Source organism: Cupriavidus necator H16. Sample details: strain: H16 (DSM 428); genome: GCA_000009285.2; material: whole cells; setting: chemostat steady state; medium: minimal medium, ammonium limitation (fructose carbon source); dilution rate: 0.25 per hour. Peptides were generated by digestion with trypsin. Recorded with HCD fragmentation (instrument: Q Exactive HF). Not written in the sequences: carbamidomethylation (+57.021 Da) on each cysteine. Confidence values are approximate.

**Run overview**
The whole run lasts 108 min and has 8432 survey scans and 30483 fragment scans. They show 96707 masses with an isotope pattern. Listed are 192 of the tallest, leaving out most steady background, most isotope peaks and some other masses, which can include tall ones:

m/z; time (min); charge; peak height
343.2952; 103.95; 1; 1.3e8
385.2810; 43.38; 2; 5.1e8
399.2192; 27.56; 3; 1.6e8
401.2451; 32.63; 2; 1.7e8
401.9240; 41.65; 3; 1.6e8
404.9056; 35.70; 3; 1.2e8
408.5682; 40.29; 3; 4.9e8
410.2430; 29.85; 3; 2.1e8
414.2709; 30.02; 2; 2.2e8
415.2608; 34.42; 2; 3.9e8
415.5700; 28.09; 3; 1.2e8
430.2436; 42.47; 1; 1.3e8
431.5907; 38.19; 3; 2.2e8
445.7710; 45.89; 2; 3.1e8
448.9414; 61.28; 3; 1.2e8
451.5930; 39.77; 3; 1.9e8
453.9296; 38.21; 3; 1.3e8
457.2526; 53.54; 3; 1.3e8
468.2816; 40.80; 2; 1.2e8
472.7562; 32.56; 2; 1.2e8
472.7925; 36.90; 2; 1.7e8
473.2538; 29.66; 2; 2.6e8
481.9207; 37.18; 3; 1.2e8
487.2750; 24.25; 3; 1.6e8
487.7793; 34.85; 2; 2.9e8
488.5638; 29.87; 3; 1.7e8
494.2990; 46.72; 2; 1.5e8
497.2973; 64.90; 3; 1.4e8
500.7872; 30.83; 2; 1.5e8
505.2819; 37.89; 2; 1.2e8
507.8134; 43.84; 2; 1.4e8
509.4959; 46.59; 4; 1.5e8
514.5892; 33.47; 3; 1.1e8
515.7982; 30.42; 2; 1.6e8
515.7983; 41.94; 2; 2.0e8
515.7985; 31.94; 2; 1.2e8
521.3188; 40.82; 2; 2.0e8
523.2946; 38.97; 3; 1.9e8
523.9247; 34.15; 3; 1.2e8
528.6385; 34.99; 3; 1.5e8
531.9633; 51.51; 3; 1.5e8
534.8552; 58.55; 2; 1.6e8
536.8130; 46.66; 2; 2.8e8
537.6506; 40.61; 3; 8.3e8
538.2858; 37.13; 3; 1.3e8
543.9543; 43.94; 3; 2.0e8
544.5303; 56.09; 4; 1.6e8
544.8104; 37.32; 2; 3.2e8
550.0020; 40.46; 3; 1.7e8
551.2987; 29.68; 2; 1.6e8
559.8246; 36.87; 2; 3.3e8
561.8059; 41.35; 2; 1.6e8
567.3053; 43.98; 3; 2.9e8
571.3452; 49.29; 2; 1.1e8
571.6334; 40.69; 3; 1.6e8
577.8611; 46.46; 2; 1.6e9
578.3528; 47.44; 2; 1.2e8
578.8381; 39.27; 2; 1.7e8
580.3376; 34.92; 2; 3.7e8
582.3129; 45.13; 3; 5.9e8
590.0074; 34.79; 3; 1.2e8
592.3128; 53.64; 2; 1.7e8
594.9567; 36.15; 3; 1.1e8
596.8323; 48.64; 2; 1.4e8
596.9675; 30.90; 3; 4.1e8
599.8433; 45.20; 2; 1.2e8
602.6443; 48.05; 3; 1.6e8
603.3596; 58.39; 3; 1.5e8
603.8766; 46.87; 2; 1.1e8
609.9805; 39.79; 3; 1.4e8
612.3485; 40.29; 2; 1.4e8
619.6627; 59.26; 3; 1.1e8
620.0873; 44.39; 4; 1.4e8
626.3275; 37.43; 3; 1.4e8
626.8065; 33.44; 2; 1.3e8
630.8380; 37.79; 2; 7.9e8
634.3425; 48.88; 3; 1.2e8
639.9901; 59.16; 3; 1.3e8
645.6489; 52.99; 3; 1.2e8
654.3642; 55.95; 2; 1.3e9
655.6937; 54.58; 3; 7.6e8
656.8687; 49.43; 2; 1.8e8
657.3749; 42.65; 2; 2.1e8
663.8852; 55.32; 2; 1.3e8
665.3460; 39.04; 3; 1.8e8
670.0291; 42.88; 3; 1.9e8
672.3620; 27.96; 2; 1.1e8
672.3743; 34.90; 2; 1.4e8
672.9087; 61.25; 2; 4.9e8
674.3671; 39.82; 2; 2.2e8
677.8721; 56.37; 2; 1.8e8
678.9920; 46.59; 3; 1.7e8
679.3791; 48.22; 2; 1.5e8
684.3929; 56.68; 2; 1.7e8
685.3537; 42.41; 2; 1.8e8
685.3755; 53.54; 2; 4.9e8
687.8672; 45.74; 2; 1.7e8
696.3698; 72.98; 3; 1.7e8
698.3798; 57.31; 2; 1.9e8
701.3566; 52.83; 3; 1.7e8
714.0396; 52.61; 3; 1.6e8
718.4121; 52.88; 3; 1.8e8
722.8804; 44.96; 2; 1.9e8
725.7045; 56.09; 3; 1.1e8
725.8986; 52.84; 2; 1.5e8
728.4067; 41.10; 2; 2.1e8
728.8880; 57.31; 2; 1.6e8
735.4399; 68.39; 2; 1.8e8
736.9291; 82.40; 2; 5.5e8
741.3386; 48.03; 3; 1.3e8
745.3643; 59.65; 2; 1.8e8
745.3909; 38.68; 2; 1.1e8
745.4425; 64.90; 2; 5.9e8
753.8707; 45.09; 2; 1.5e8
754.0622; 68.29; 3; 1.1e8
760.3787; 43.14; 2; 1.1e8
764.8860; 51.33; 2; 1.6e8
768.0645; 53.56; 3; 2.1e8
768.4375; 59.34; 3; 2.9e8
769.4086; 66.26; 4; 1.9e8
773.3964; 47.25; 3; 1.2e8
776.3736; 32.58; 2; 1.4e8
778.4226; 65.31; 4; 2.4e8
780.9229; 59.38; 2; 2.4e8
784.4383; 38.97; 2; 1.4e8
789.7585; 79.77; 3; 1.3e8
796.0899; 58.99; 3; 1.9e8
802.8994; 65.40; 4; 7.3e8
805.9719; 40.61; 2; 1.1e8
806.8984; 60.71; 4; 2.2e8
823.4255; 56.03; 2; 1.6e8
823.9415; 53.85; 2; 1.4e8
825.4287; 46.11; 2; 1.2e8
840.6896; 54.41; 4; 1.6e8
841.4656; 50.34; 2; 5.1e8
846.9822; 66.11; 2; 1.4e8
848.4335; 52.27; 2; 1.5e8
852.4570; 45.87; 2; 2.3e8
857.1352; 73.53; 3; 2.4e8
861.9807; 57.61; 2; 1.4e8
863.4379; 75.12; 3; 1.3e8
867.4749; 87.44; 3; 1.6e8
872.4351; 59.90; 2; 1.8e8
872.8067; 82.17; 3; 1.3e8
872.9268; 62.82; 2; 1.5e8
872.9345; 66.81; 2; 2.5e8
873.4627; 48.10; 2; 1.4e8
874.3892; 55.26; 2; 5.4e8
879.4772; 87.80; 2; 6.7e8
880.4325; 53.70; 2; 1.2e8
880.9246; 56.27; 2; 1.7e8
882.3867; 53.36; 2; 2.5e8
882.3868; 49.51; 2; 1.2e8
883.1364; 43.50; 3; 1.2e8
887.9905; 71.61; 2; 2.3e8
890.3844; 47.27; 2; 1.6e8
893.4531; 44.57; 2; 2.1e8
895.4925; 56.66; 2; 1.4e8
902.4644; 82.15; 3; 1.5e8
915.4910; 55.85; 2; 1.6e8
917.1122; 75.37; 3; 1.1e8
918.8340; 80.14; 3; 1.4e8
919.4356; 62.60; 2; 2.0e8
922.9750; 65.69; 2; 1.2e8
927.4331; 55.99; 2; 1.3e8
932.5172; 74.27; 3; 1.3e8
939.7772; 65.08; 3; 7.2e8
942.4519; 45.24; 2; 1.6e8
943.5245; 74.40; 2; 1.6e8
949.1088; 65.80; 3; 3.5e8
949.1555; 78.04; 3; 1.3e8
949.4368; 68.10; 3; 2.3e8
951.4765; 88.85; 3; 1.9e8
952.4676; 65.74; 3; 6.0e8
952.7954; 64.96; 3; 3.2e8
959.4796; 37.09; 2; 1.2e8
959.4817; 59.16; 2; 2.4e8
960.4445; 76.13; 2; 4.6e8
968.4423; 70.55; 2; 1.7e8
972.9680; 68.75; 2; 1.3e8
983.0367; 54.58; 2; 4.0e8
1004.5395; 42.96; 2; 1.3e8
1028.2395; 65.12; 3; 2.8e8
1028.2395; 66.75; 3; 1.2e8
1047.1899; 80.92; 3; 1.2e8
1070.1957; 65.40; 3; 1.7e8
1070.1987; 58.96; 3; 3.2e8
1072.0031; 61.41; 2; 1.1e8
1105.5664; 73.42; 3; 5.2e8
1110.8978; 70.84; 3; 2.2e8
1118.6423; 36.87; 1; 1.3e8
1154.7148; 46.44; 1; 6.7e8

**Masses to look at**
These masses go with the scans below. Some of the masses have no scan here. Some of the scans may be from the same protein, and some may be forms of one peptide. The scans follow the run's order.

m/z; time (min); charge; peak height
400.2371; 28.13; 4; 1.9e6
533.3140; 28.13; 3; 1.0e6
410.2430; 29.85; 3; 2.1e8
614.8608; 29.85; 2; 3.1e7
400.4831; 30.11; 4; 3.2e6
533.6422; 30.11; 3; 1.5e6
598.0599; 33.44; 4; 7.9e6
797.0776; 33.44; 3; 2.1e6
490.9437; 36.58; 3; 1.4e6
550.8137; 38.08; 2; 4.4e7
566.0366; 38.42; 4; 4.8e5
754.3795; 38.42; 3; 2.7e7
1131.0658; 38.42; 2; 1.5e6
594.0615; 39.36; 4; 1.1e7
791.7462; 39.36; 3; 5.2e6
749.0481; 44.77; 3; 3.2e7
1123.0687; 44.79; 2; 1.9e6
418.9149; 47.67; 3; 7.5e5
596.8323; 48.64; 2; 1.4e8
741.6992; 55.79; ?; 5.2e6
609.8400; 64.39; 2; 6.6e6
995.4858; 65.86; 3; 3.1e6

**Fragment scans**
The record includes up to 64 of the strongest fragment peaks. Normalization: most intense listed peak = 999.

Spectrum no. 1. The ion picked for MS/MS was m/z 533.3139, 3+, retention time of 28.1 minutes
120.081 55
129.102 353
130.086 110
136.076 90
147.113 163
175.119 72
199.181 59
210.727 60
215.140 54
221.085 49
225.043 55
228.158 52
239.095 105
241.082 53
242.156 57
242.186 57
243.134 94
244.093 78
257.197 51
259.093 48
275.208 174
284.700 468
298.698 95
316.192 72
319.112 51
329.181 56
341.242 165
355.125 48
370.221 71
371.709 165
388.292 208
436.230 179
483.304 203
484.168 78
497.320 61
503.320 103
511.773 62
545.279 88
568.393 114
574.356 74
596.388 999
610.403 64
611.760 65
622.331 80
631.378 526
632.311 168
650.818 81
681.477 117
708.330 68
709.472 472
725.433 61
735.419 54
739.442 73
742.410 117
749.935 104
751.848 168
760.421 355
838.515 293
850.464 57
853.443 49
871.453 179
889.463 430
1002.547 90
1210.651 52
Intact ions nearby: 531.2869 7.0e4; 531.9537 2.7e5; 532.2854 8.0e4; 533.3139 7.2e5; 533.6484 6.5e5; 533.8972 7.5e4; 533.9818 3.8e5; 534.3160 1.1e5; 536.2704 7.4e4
Proposed peptide: VNRLLIEEGADIKK
How sure: confident, 99%
From: Succinate--CoA ligase [ADP-forming] subunit beta (sucC, Q0KE75)
Annotated peaks: 129.102: y1-H2O, 130.086: y1-NH3, 147.113: y1, 215.140: int. IE-CO, 241.082: int. EE-H2O, 242.156: b4++, 242.186: int. IK, 243.134: int. IE, 244.093: int. GAD, 257.197: y2-H2O, 259.093: int. EE, 275.208: y2, 298.698: b5++, 316.192: y6++, 370.221: b3, 371.709: y7-H2O++, 388.292: y3, 436.230: y8-H2O++, 483.304: b4, 497.320: int. NRLL, 503.320: y4, 568.393: a5, 574.356: y5, 596.388: b5, 631.378: y6, 681.477: a6, 709.472: b6, 742.410: y7-H2O, 749.935: y13++, 760.421: y7, 838.515: b7, 871.453: y8-H2O, 889.463: y8, 1002.547: y9, 1210.651: b11
Likely interfering peptide: AGHTIAAINISGQANR (3+, m/z 531.95): 175.119: y1, 545.279: y5, 622.331: b7, 632.311: y6, 735.419: b8

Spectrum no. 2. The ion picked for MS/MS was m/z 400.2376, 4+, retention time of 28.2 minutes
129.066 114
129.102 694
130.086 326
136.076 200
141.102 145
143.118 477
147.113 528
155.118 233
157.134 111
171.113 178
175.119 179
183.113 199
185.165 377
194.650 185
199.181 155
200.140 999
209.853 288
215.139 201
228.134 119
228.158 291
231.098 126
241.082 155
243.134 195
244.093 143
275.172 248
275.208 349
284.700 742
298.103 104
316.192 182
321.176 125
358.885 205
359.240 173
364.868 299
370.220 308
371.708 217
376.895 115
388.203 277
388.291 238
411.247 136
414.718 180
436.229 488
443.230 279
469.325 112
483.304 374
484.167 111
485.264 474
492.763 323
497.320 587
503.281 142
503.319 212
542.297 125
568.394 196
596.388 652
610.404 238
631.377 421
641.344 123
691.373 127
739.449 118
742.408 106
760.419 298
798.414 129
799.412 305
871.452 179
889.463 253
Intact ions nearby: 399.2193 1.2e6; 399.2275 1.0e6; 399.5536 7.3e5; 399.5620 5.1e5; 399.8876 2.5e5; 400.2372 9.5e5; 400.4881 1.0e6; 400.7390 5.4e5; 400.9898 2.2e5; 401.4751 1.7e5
The same neutral mass as scan 1, at another charge and at about the same time. Recurring here: scan 1's y1, y2, y3, y4, y6, y6++, y7 and y8.
Proposed peptide: VNRLLIEEGADIKK
How sure: confident, 99%
From: Succinate--CoA ligase [ADP-forming] subunit beta (sucC, Q0KE75)
Annotated peaks: 129.102: y1-H2O, 130.086: y1-NH3, 147.113: y1, 194.650: y3++, 244.093: int. GAD, 275.208: y2, 316.192: y6++, 370.220: b3, 371.708: y7-H2O++, 388.291: y3, 411.247: b7-NH3++, 436.229: y8-H2O++, 483.304: b4, 485.264: int. LIEE, 497.320: int. NRLL, 503.319: y4, 568.394: a5, 596.388: b5, 631.377: y6, 742.408: y7-H2O, 760.419: y7, 871.452: y8-H2O, 889.463: y8

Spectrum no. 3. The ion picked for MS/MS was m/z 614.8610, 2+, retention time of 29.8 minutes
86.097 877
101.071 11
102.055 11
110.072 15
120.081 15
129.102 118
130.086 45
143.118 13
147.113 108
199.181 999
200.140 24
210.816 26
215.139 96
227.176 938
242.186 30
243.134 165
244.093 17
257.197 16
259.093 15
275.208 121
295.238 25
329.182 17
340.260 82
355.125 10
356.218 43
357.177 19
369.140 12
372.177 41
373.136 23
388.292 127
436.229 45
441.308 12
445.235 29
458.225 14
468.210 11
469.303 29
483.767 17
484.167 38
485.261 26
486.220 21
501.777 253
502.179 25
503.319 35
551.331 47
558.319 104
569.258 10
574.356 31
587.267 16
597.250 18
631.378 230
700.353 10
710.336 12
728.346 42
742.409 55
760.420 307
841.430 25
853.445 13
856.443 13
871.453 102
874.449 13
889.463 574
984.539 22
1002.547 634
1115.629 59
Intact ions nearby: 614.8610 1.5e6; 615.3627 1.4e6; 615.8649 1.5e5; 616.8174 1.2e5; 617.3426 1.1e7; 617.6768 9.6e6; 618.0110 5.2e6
Against scan 1, this peptide measures about 369.21 Da lighter. The peaks in common include that scan's y2, y3, y4, y5, y6, y7, y8 and y9. Shifted by that mass: that scan's b5 to 227.176 (b2 here), b6 to 340.260 (b3 here), b7 to 469.303 (b4 here), b11 to 841.430 (b8 here).
Proposed peptide: LLIEEGADIKK
How sure: confident, 99%
From: Succinate--CoA ligase [ADP-forming] subunit beta (sucC, Q0KE75)
Annotated peaks: 86.097: immonium L/I, 102.055: immonium E, 129.102: y1-H2O, 130.086: y1-NH3, 147.113: y1, 199.181: a2, 215.139: int. IE-CO, 227.176: b2, 242.186: int. IK, 243.134: int. IE, 244.093: int. GAD, 257.197: y2-H2O, 259.093: int. EE, 275.208: y2, 340.260: b3, 356.218: int. LIE, 357.177: int. GADI, 372.177: int. IEE, 373.136: int. EGAD, 388.292: y3, 436.229: y8-H2O++, 441.308: a4, 445.235: y8++, 469.303: b4, 485.261: int. LIEE, 501.777: y9++, 503.319: y4, 558.319: y10++, 574.356: y5, 631.378: y6, 742.409: y7-H2O, 760.420: y7, 841.430: b8, 871.453: y8-H2O, 889.463: y8, 984.539: y9-H2O, 1002.547: y9, 1115.629: y10

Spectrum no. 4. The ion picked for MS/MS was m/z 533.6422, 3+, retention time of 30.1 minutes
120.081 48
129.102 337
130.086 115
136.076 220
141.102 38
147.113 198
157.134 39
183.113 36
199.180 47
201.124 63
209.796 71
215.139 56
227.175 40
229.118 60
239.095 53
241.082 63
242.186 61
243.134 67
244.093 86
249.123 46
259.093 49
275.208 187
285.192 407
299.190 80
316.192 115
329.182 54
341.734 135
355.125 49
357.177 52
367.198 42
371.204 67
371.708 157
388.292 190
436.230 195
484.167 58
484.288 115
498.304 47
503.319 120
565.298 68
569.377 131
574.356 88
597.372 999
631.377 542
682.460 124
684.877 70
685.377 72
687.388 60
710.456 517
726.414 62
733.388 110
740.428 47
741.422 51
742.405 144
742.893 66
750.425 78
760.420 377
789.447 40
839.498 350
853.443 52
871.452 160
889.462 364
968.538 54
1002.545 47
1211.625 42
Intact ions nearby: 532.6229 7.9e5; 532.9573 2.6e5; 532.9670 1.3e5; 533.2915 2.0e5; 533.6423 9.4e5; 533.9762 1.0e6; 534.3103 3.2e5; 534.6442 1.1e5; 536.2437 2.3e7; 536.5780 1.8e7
Compared with scan 2, the neutral mass is about 0.98 Da heavier. The peaks in common include that scan's y1, y2, y3, y4, y6, y6++, y7 and y8. Moved by the same mass: that scan's b3 to 371.204, b4 to 484.288, b5 to 597.372.
Proposed peptide: VN(+0.98)RLLIEEGADIKK
How sure: confident, 99%
From: Succinate--CoA ligase [ADP-forming] subunit beta (sucC, Q0KE75)
Annotated peaks: 129.102: y1-H2O, 130.086: y1-NH3, 147.113: y1, 199.180: int. LL-CO, 201.124: int. DI-CO, 215.139: int. IE-CO, 227.175: int. LL, 229.118: int. DI, 241.082: int. EE-H2O, 242.186: int. IK, 243.134: int. IE, 244.093: int. GAD, 259.093: int. EE, 275.208: y2, 299.190: b5++, 316.192: y6++, 357.177: int. GADI, 371.204: b3, 371.708: y7-H2O++, 388.292: y3, 436.230: y8-H2O++, 484.288: b4, 498.304: int. N(+0.98)RLL, 503.319: y4, 569.377: a5, 574.356: y5, 597.372: b5, 631.377: y6, 682.460: a6, 710.456: b6, 741.422: y13-H2O++, 742.405: y7-H2O, 750.425: y13++, 760.420: y7, 839.498: b7, 871.452: y8-H2O, 889.462: y8, 968.538: b8, 1002.545: y9, 1211.625: b11

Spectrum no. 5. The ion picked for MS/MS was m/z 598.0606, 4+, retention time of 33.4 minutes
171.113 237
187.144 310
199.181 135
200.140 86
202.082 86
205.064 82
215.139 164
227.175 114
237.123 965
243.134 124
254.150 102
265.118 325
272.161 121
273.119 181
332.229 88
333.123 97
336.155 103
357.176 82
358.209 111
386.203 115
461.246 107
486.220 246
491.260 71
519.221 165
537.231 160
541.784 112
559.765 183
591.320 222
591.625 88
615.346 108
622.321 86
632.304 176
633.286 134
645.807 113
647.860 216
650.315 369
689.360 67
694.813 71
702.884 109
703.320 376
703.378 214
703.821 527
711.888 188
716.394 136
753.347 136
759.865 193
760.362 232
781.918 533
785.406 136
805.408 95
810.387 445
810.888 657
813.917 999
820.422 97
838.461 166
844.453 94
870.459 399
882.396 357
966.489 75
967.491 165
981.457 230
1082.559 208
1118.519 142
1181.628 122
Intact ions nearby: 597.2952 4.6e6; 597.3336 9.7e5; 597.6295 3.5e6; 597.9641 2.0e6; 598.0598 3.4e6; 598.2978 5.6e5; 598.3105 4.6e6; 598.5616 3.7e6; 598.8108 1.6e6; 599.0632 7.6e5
Proposed peptide: TYASNILGM(+15.99)QLVTHQTGPEGKK
How sure: confident, 99%
From: Succinate--CoA ligase [ADP-forming] subunit beta (sucC, Q0KE75)
Annotated peaks: 171.113: int. LG, 199.181: int. IL-CO, 202.082: int. SN, 205.064: int. GM(+15.99), 227.175: int. IL, 237.123: a2, 265.118: b2, 273.119: int. ASN, 332.229: y3, 333.123: int. GM(+15.99)Q, 336.155: b3, 386.203: int. ASNI, 491.260: y9++, 519.221: b5-H2O, 537.231: b5, 541.784: y10++, 591.320: y11++, 615.346: y6, 622.321: a6, 632.304: b6-H2O, 633.286: b6-NH3, 647.860: y12++, 650.315: b6, 702.884: y13-H2O++, 703.378: y13-NH3++, 711.888: y13++, 716.394: y7, 781.918: y15-CH4SO++, 785.406: y14++, 805.408: y15-NH3++, 813.917: y15++, 820.422: b8, 838.461: y16-CH4SO++, 844.453: y8, 870.459: y16++, 1082.559: y10, 1181.628: y11

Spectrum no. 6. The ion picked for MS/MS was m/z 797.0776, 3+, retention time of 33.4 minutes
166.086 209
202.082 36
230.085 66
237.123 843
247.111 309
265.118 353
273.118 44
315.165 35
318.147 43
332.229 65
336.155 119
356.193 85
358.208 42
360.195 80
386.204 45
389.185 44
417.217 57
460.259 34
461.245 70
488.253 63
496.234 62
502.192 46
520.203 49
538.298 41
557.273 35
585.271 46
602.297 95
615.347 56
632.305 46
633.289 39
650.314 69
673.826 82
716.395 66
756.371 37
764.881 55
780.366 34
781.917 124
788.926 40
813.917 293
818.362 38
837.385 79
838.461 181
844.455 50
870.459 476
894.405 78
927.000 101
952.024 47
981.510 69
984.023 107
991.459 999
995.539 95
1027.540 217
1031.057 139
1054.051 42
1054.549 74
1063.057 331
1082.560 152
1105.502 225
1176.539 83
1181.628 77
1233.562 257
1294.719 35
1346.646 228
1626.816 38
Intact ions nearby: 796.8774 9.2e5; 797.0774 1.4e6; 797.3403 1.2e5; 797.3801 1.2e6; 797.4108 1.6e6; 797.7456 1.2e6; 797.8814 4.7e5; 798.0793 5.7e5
The same neutral mass as scan 5, at another charge and at about the same time. Recurring here: scan 5's y3, y6, y7, y8, y10, y11, y15++ and y16++.
Proposed peptide: TYASNILGM(+15.99)QLVTHQTGPEGKK
How sure: confident, 99%
From: Succinate--CoA ligase [ADP-forming] subunit beta (sucC, Q0KE75)
Annotated peaks: 202.082: int. SN, 237.123: a2, 247.111: b2-H2O, 265.118: b2, 273.118: int. ASN, 315.165: int. SNI, 318.147: b3-H2O, 332.229: y3, 336.155: b3, 386.204: int. ASNI, 389.185: int. M(+15.99)QL, 520.203: b5-NH3, 615.347: y6, 632.305: b6-H2O, 633.289: b6-NH3, 650.314: b6, 716.395: y7, 764.881: b14-NH3++, 781.917: y15-CH4SO++, 813.917: y15++, 838.461: y16-CH4SO++, 844.455: y8, 870.459: y16++, 927.000: y17++, 952.024: y18-CH4SO++, 981.510: y9, 984.023: y18++, 995.539: y19-CH4SO++, 1027.540: y19++, 1031.057: y20-CH4SO++, 1054.051: y20-H2O++, 1054.549: y20-NH3++, 1063.057: y20++, 1082.560: y10, 1181.628: y11, 1294.719: y12, 1626.816: y15
Likely interfering peptide: VM(+15.99)IGANPGGGFDQTGR (2+, m/z 796.88): 360.195: b3, 417.217: b4, 461.245: y4, 488.253: b5, 602.297: b6, 756.371: b8, 780.366: y7, 837.385: y8, 894.405: y9, 991.459: y10, 1105.502: y11, 1176.539: y12, 1233.562: y13, 1346.646: y14

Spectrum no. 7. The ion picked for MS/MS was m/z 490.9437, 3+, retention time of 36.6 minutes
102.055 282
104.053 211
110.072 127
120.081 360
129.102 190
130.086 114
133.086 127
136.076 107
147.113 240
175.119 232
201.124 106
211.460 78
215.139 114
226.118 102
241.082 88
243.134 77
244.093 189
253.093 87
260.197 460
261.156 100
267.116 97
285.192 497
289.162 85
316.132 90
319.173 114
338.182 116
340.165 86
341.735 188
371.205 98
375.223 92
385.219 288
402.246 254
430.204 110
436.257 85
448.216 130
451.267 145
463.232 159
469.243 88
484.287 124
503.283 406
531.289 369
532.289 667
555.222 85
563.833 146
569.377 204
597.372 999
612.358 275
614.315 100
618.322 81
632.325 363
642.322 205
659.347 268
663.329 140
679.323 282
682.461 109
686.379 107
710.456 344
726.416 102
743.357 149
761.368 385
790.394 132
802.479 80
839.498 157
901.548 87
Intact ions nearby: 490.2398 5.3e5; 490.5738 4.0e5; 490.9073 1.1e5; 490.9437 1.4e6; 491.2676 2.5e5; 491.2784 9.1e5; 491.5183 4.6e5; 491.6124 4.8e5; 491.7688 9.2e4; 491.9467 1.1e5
Relative to scan 4, the neutral mass is about 128.10 Da lighter. Shared peaks include scan 4's b3, b4, b5, b6, b7 and y1. Shifted by that mass: scan 4's y3 to 260.197 (y2 here), y4 to 375.223 (y3 here), y6 to 503.283 (y5 here), y7 to 632.325 (y6 here), y8 to 761.368 (y7 here).
Proposed peptide: VN(+0.98)RLLIEEGADIK
How sure: confident, 99%
From: Succinate--CoA ligase [ADP-forming] subunit beta (sucC, Q0KE75)
Annotated peaks: 102.055: immonium E, 129.102: y1-H2O, 130.086: y1-NH3, 147.113: y1, 244.093: int. GAD, 260.197: y2, 371.205: b3, 375.223: y3, 385.219: int. N(+0.98)RL, 484.287: b4, 503.283: y5, 569.377: a5, 597.372: b5, 614.315: y6-H2O, 632.325: y6, 682.461: a6, 686.379: y12++, 710.456: b6, 743.357: y7-H2O, 761.368: y7, 839.498: b7

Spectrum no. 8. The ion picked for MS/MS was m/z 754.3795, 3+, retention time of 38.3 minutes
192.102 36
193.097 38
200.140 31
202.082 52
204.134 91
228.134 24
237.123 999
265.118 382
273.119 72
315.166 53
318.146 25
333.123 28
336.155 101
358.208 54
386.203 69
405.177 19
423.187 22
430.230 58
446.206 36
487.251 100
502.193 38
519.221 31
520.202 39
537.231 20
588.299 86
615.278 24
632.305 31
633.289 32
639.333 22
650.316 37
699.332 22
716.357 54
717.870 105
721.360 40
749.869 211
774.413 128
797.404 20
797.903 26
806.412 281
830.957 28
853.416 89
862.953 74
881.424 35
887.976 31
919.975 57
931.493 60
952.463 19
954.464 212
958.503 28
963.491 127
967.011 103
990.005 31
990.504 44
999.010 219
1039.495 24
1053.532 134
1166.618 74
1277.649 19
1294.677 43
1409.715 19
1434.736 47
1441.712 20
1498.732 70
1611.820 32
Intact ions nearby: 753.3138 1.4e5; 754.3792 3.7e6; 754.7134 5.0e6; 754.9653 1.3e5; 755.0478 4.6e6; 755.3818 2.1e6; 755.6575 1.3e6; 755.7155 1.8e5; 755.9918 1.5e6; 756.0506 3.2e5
Compared with scan 6, this peptide measures about 128.09 Da lighter. Shared peaks include scan 6's b2, b3 and b6. Shifted by that mass: scan 6's y3 to 204.134 (y2 here), y6 to 487.251 (y5 here), y7 to 588.299 (y6 here), y8 to 716.357 (y7 here), y9 to 853.416 (y8 here).
Proposed peptide: TYASNILGM(+15.99)QLVTHQTGPEGK
How sure: confident, 99%
From: Succinate--CoA ligase [ADP-forming] subunit beta (sucC, Q0KE75)
Annotated peaks: 200.140: int. NI-CO, 202.082: int. SN, 204.134: y2, 228.134: int. NI, 237.123: a2, 265.118: b2, 273.119: int. ASN, 315.166: y3-H2O, 318.146: b3-H2O, 333.123: int. GM(+15.99)Q, 336.155: b3, 386.203: int. ASNI, 405.177: b4-H2O, 423.187: b4, 430.230: y4, 446.206: int. LGM(+15.99)Q, 487.251: y5, 519.221: b5-H2O, 520.202: b5-NH3, 537.231: b5, 588.299: y6, 632.305: b6-H2O, 633.289: b6-NH3, 639.333: y12-NH3++, 650.316: b6, 699.332: y7-NH3, 716.357: y7, 717.870: y14-CH4SO++, 721.360: y13++, 749.869: y14++, 774.413: y15-CH4SO++, 797.404: y15-H2O++, 797.903: y15-NH3++, 806.412: y15++, 830.957: y16-CH4SO++, 853.416: y8, 862.953: y16++, 887.976: y17-CH4SO++, 919.975: y17++, 931.493: y18-CH4SO++, 954.464: y9, 963.491: y18++, 967.011: y19-CH4SO++, 990.005: y19-H2O++, 990.504: y19-NH3++, 999.010: y19++, 1053.532: y10, 1166.618: y11, 1277.649: y12-NH3, 1294.677: y12, 1434.736: y14-CH4SO, 1441.712: y13, 1498.732: y14, 1611.820: y15

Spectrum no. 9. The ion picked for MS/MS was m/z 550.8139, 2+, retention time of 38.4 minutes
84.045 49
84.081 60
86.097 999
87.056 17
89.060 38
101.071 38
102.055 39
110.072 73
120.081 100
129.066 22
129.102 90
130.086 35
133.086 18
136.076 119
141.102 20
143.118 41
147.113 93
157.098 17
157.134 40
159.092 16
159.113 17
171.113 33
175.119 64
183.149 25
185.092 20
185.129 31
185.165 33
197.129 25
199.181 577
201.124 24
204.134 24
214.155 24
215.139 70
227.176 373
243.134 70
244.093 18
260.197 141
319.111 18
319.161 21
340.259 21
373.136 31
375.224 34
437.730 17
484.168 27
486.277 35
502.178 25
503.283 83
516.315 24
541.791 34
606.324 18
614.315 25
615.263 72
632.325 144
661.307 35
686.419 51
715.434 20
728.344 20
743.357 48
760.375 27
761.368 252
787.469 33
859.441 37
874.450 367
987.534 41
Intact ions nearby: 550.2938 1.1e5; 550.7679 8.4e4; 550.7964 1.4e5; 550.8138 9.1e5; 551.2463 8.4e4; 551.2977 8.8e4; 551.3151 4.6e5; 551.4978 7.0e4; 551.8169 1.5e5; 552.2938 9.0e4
Against scan 3, this peptide measures about 128.09 Da lighter. The peaks in common include that scan's b2, b3 and y1. Shifted by that mass: scan 3's y3 to 260.197 (y2 here), y4 to 375.224 (y3 here), y6 to 503.283 (y5 here), y7 to 632.325 (y6 here), y8 to 761.368 (y7 here).
Proposed peptide: LLIEEGADIK
How sure: confident, 99%
From: Succinate--CoA ligase [ADP-forming] subunit beta (sucC, Q0KE75)
Annotated peaks: 84.045: immonium E-H2O, 84.081: immonium K-NH3, 86.097: immonium L/I, 101.071: int. GA-CO, 102.055: immonium E, 129.066: int. GA, 129.102: y1-H2O, 130.086: y1-NH3, 147.113: y1, 199.181: a2, 215.139: int. IE-CO, 227.176: b2, 243.134: int. IE, 244.093: int. GAD, 260.197: y2, 340.259: b3, 373.136: int. EGAD, 375.224: y3, 437.730: y8++, 503.283: y5, 614.315: y6-H2O, 632.325: y6, 743.357: y7-H2O, 761.368: y7, 874.450: y8, 987.534: y9

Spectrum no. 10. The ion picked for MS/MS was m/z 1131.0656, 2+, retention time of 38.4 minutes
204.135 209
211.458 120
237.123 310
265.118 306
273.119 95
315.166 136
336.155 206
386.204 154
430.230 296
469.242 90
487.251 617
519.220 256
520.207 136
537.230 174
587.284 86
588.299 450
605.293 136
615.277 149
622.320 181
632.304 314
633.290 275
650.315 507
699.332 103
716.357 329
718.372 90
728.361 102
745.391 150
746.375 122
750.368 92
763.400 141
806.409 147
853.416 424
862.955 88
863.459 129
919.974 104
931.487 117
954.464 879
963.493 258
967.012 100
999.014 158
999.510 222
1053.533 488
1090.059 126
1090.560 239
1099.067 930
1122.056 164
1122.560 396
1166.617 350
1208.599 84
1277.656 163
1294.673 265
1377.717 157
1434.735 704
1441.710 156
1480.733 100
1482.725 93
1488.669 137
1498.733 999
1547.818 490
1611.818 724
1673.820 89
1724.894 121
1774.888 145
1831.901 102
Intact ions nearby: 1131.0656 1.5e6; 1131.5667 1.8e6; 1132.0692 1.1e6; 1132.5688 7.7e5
The same neutral mass as scan 8, at another charge and at about the same time. Recurring here: scan 8's y13, y14, y15, y15++, y16++, y17++, y18++ and y19++.
Proposed peptide: TYASNILGM(+15.99)QLVTHQTGPEGK
How sure: confident, 99%
From: Succinate--CoA ligase [ADP-forming] subunit beta (sucC, Q0KE75)
Annotated peaks: 204.135: y2, 237.123: a2, 265.118: b2, 273.119: int. ASN, 315.166: y3-H2O, 336.155: b3, 386.204: int. ASNI, 430.230: y4, 469.242: y5-H2O, 487.251: y5, 519.220: b5-H2O, 520.207: b5-NH3, 537.230: b5, 588.299: y6, 622.320: a6, 632.304: b6-H2O, 633.290: b6-NH3, 650.315: b6, 699.332: y7-NH3, 716.357: y7, 745.391: b7-H2O, 746.375: b7-NH3, 763.400: b7, 806.409: y15++, 853.416: y8, 862.955: y16++, 863.459: y16++ 13C, 919.974: y17++, 931.487: y18-CH4SO++, 954.464: y9, 963.493: y18++, 967.012: y19-CH4SO++, 999.014: y19++, 999.510: y19++ 13C, 1053.533: y10, 1099.067: precursor-CH4SO++, 1122.056: precursor-H2O++, 1122.560: precursor-NH3++, 1166.617: y11, 1208.599: b11, 1277.656: y12-NH3, 1294.673: y12, 1377.717: y13-CH4SO, 1434.735: y14-CH4SO, 1441.710: y13, 1480.733: y14-H2O, 1498.733: y14, 1547.818: y15-CH4SO, 1611.818: y15, 1673.820: b15, 1724.894: y16, 1774.888: b16, 1831.901: b17

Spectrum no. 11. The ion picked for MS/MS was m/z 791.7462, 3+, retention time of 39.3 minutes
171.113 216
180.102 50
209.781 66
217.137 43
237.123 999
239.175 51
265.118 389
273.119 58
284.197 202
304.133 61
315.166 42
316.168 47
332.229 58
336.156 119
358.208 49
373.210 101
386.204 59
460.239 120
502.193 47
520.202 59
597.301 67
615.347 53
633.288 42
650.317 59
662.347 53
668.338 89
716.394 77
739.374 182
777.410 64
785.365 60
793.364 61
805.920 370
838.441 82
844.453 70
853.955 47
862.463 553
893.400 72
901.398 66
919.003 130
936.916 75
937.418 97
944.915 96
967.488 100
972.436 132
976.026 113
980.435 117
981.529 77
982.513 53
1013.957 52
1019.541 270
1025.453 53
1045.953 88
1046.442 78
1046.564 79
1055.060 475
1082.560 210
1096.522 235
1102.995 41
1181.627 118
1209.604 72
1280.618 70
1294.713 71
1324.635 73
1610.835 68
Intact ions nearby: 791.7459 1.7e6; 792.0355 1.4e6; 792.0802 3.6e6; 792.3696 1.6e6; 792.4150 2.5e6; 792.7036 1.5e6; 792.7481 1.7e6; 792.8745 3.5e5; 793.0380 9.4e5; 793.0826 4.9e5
Against scan 6, the neutral mass is about 15.99 Da lighter. Shared peaks include that scan's b6, y3, y6, y7, y8, y10, y11 and y12. Shifted by that mass, divided by the ion's charge: that scan's y15 to 1610.835, y15++ to 805.920, y16++ to 862.463, y17++ to 919.003, y18++ to 976.026.
Proposed peptide: TYASNILGMQLVTHQTGPEGKK
How sure: confident, 99%
From: Succinate--CoA ligase [ADP-forming] subunit beta (sucC, Q0KE75)
Annotated peaks: 237.123: a2, 265.118: b2, 273.119: int. ASN, 315.166: int. SNI, 332.229: y3, 336.156: b3, 386.204: int. ASNI, 520.202: b5-NH3, 615.347: y6, 633.288: b6-NH3, 650.317: b6, 716.394: y7, 777.410: y14++, 805.920: y15++, 844.453: y8, 853.955: y16-NH3++, 862.463: y16++, 919.003: y17++, 976.026: y18++, 1019.541: y19++, 1055.060: y20++, 1082.560: y10, 1181.627: y11, 1294.713: y12, 1610.835: y15
Likely interfering peptide: VALM(+15.99)ASSEGGMDIEEVAAHSPEK (3+, m/z 792.04): 171.113: b2, 284.197: b3, 373.210: y3, 460.239: y4, 597.301: y5, 668.338: y6, 739.374: y7, 838.441: y8, 967.488: y9, 1096.522: y10, 1209.604: y11, 1324.635: y12

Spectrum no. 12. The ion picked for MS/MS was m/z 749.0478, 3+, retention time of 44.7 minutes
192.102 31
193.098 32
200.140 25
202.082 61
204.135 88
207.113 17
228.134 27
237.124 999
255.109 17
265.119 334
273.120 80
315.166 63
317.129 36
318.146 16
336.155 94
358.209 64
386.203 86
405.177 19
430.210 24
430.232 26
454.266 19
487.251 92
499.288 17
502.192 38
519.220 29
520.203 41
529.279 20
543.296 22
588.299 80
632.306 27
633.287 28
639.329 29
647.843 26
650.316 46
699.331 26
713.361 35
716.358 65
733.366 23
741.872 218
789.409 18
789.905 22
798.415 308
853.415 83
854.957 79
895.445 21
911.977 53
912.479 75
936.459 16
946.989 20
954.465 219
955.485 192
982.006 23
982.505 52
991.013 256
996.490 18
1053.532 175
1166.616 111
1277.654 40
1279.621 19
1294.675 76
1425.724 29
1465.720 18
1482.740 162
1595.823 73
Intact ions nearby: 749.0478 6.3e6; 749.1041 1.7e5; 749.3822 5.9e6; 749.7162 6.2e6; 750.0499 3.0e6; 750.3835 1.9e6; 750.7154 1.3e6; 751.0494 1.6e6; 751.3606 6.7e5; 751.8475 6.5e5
Relative to scan 10, the neutral mass is about 16.00 Da lighter. The peaks in common include that scan's y5, y6, y7, y8, y9, y10, y11 and y12. Moved by the same mass, divided by the ion's charge: scan 10's y13 to 1425.724, y14 to 1482.740, y15 to 1595.823, y15++ to 798.415, y16++ to 854.957.
Proposed peptide: TYASNILGMQLVTHQTGPEGK
How sure: confident, 99%
From: Succinate--CoA ligase [ADP-forming] subunit beta (sucC, Q0KE75)
Annotated peaks: 200.140: int. NI-CO, 202.082: int. SN, 204.135: y2, 228.134: int. NI, 237.124: a2, 255.109: int. ASN-H2O, 265.119: b2, 273.120: int. ASN, 315.166: y3-H2O, 317.129: int. GMQ, 318.146: b3-H2O, 336.155: b3, 386.203: int. ASNI, 405.177: b4-H2O, 430.210: int. LGMQ, 430.232: y4, 487.251: y5, 519.220: b5-H2O, 520.203: b5-NH3, 588.299: y6, 632.306: b6-H2O, 633.287: b6-NH3, 639.329: y12-NH3++, 647.843: y12++, 650.316: b6, 699.331: y7-NH3, 713.361: y13++, 716.358: y7, 733.366: y14-NH3++, 741.872: y14++, 789.409: y15-H2O++, 789.905: y15-NH3++, 798.415: y15++, 853.415: y8, 854.957: y16++, 911.977: y17++, 912.479: y17++ 13C, 936.459: y9-H2O, 946.989: y18-NH3++, 954.465: y9, 982.006: y19-H2O++, 982.505: y19-NH3++, 991.013: y19++, 1053.532: y10, 1166.616: y11, 1277.654: y12-NH3, 1294.675: y12, 1425.724: y13, 1465.720: y14-NH3, 1482.740: y14, 1595.823: y15

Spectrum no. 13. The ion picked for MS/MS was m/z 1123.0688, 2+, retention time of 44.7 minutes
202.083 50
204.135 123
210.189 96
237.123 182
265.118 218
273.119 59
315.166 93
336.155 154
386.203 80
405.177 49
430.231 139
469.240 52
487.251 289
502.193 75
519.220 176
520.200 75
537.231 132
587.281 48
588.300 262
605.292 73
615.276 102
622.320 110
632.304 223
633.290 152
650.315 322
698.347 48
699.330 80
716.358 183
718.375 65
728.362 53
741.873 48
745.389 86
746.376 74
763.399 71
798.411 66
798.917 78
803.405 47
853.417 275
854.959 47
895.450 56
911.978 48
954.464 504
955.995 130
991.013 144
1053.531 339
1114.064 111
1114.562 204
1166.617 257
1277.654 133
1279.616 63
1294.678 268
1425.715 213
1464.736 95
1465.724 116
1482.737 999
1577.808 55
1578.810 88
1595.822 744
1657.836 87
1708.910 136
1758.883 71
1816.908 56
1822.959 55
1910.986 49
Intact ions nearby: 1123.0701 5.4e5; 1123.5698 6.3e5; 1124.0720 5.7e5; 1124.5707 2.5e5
The same neutral mass as scan 12, at another charge and at about the same time. Shared peaks include scan 12's y13, y14, y14++, y15, y15++, y16++, y17++ and y19++.
Proposed peptide: TYASNILGMQLVTHQTGPEGK
How sure: confident, 99%
From: Succinate--CoA ligase [ADP-forming] subunit beta (sucC, Q0KE75)
Annotated peaks: 202.083: int. SN, 204.135: y2, 237.123: a2, 265.118: b2, 273.119: int. ASN, 315.166: y3-H2O, 336.155: b3, 386.203: int. ASNI, 405.177: b4-H2O, 430.231: y4, 469.240: y5-H2O, 487.251: y5, 519.220: b5-H2O, 520.200: b5-NH3, 537.231: b5, 588.300: y6, 622.320: a6, 632.304: b6-H2O, 633.290: b6-NH3, 650.315: b6, 698.347: y7-H2O, 699.330: y7-NH3, 716.358: y7, 741.873: y14++, 745.389: b7-H2O, 746.376: b7-NH3, 763.399: b7, 798.411: y15++, 798.917: y15++ 13C, 853.417: y8, 854.959: y16++, 911.978: y17++, 954.464: y9, 991.013: y19++, 1053.531: y10, 1114.064: precursor-H2O++, 1114.562: precursor-NH3++, 1166.617: y11, 1277.654: y12-NH3, 1294.678: y12, 1425.715: y13, 1464.736: y14-H2O, 1465.724: y14-NH3, 1482.737: y14, 1577.808: y15-H2O, 1578.810: y15-H2O 13C, 1595.822: y15, 1657.836: b15, 1708.910: y16, 1758.883: b16, 1822.959: y17

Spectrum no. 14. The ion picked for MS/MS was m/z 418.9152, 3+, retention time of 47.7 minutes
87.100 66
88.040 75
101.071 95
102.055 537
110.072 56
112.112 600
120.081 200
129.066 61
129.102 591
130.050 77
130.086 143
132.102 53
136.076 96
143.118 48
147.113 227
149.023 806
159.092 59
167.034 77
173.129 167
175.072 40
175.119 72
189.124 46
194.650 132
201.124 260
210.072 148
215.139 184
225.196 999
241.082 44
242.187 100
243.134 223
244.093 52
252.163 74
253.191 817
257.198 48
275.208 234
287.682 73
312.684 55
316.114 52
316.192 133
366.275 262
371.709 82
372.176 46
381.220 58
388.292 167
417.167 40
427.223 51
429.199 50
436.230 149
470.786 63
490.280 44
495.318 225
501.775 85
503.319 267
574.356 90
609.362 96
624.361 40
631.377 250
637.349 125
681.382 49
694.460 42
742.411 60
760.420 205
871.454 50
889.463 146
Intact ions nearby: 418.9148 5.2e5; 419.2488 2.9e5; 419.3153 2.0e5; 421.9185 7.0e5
Against scan 3, this peptide measures about 26.02 Da heavier. Shared peaks include scan 3's y2, y3, y4, y5, y6, y7, y8 and y9++. Shifted by that mass: scan 3's b2 to 253.191, b3 to 366.275, b4 to 495.318.
Proposed peptide: (+26.02)-LLIEEGADIKK
How sure: fairly confident, 90%
From: Succinate--CoA ligase [ADP-forming] subunit beta (sucC, Q0KE75)
Annotated peaks: 88.040: immonium D, 101.071: int. GA-CO, 102.055: immonium E, 112.112: a1, 129.066: int. GA, 129.102: y1-H2O, 130.086: y1-NH3, 147.113: y1, 194.650: y3++, 215.139: int. IE-CO, 225.196: a2, 242.187: int. IK, 243.134: int. IE, 244.093: int. GAD, 252.163: y4++, 253.191: b2, 257.198: y2-H2O, 275.208: y2, 287.682: y5++, 316.114: int. EEG, 316.192: y6++, 366.275: b3, 371.709: y7-H2O++, 372.176: int. IEE, 388.292: y3, 429.199: int. IEEG, 436.230: y8-H2O++, 495.318: b4, 501.775: y9++, 503.319: y4, 574.356: y5, 624.361: b5, 631.377: y6, 681.382: b6, 742.411: y7-H2O, 760.420: y7, 871.454: y8-H2O, 889.463: y8

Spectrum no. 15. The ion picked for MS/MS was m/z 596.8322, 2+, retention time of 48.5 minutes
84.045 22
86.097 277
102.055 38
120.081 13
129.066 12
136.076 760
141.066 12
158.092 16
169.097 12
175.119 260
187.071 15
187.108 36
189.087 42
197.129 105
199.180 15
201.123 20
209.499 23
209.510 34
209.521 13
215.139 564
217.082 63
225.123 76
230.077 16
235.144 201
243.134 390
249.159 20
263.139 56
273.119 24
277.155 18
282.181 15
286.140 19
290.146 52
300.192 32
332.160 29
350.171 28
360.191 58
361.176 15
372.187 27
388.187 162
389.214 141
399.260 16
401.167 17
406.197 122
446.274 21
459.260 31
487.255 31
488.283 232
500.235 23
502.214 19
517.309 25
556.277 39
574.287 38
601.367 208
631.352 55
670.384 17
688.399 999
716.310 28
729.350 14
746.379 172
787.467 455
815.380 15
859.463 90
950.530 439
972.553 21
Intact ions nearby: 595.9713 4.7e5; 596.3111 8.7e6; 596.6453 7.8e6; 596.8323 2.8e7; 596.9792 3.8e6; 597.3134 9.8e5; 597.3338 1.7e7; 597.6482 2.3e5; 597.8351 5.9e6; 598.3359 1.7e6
Proposed peptide: ELYVSLVVDR
How sure: confident, 99%
From: Succinate--CoA ligase [ADP-forming] subunit beta (sucC, Q0KE75)
Annotated peaks: 84.045: immonium E-H2O, 86.097: immonium L/I, 102.055: a1, 136.076: immonium Y, 158.092: y1-NH3, 169.097: int. VS-H2O, 175.119: y1, 187.108: int. VS, 201.123: int. SL, 215.139: a2, 225.123: b2-H2O, 235.144: int. YV-CO, 243.134: b2, 249.159: int. LY-CO, 263.139: int. YV, 273.119: y2-NH3, 277.155: int. LY, 282.181: int. VSL-H2O, 290.146: y2, 300.192: int. VSL, 332.160: int. YVS-H2O, 350.171: int. YVS, 372.187: y3-NH3, 388.187: b3-H2O, 389.214: y3, 399.260: int. VSLV, 406.197: b3, 487.255: b4-H2O, 488.283: y4, 574.287: b5-H2O, 601.367: y5, 670.384: y6-H2O, 688.399: y6, 787.467: y7, 950.530: y8

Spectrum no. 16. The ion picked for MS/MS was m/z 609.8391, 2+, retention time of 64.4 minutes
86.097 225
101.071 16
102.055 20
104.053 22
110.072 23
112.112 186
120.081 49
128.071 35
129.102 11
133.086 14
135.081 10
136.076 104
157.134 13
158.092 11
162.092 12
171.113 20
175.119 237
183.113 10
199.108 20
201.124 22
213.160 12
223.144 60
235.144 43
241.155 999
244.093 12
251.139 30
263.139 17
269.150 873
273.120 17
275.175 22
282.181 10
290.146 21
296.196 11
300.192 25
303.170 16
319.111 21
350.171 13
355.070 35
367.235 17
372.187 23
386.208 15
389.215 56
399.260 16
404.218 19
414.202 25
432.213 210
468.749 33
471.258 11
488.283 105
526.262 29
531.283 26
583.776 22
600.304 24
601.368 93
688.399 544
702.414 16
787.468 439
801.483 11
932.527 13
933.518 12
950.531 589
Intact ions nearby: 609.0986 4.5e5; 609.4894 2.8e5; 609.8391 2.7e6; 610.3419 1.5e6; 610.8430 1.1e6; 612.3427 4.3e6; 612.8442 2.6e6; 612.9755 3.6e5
Compared with scan 15, the neutral mass is about 26.01 Da heavier. Shared peaks include that scan's y1, y2, y3, y4, y5, y6, y7 and y8. Shifted by that mass: scan 15's b2 to 269.150, b3 to 432.213.
Proposed peptide: (+26.02)-ELYVSLVVDR
How sure: fairly confident, 85%
From: Succinate--CoA ligase [ADP-forming] subunit beta (sucC, Q0KE75)
Annotated peaks: 86.097: immonium L/I, 102.055: immonium E, 128.071: a1, 136.076: immonium Y, 158.092: y1-NH3, 175.119: y1, 183.113: int. SL-H2O, 201.124: int. SL, 213.160: int. LV, 235.144: int. YV-CO, 241.155: a2, 251.139: b2-H2O, 263.139: int. YV, 269.150: b2, 273.120: y2-NH3, 282.181: int. VSL-H2O, 290.146: y2, 300.192: int. VSL, 350.171: int. YVS, 372.187: y3-NH3, 389.215: y3, 399.260: int. VSLV, 404.218: a3, 414.202: b3-H2O, 432.213: b3, 471.258: y4-NH3, 488.283: y4, 531.283: b4, 600.304: b5-H2O, 601.368: y5, 688.399: y6, 787.468: y7, 932.527: y8-H2O, 950.531: y8

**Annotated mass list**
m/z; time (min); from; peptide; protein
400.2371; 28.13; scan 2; VNRLLIEEGADIKK; sucC
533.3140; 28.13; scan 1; VNRLLIEEGADIKK; sucC
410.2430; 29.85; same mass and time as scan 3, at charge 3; LLIEEGADIKK; sucC
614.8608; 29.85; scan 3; LLIEEGADIKK; sucC
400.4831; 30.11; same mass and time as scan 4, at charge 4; VN(+0.98)RLLIEEGADIKK; sucC
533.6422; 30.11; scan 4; VN(+0.98)RLLIEEGADIKK; sucC
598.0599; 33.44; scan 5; TYASNILGM(+15.99)QLVTHQTGPEGKK; sucC
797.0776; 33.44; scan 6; TYASNILGM(+15.99)QLVTHQTGPEGKK; sucC
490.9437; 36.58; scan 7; VN(+0.98)RLLIEEGADIK; sucC
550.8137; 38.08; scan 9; LLIEEGADIK; sucC
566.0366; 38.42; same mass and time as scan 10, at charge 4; TYASNILGM(+15.99)QLVTHQTGPEGK; sucC
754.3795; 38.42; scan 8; TYASNILGM(+15.99)QLVTHQTGPEGK; sucC
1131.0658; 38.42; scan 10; TYASNILGM(+15.99)QLVTHQTGPEGK; sucC
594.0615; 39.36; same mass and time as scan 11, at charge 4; TYASNILGMQLVTHQTGPEGKK; sucC
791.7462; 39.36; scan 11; TYASNILGMQLVTHQTGPEGKK; sucC
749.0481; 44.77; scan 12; TYASNILGMQLVTHQTGPEGK; sucC
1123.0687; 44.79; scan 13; TYASNILGMQLVTHQTGPEGK; sucC
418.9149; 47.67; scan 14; (+26.02)-LLIEEGADIKK; sucC
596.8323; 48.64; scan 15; ELYVSLVVDR; sucC
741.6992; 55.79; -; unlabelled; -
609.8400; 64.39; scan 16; (+26.02)-ELYVSLVVDR; sucC
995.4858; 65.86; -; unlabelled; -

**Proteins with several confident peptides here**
- Scans 1, 2, 3, 4, 5, 6, 7, 8, 9, 10, 11, 12, 13, 14, 15 and 16: 7 peptides of Succinate--CoA ligase [ADP-forming] subunit beta (sucC, Q0KE75). These scans cover residues 71-116 of its 388 residues.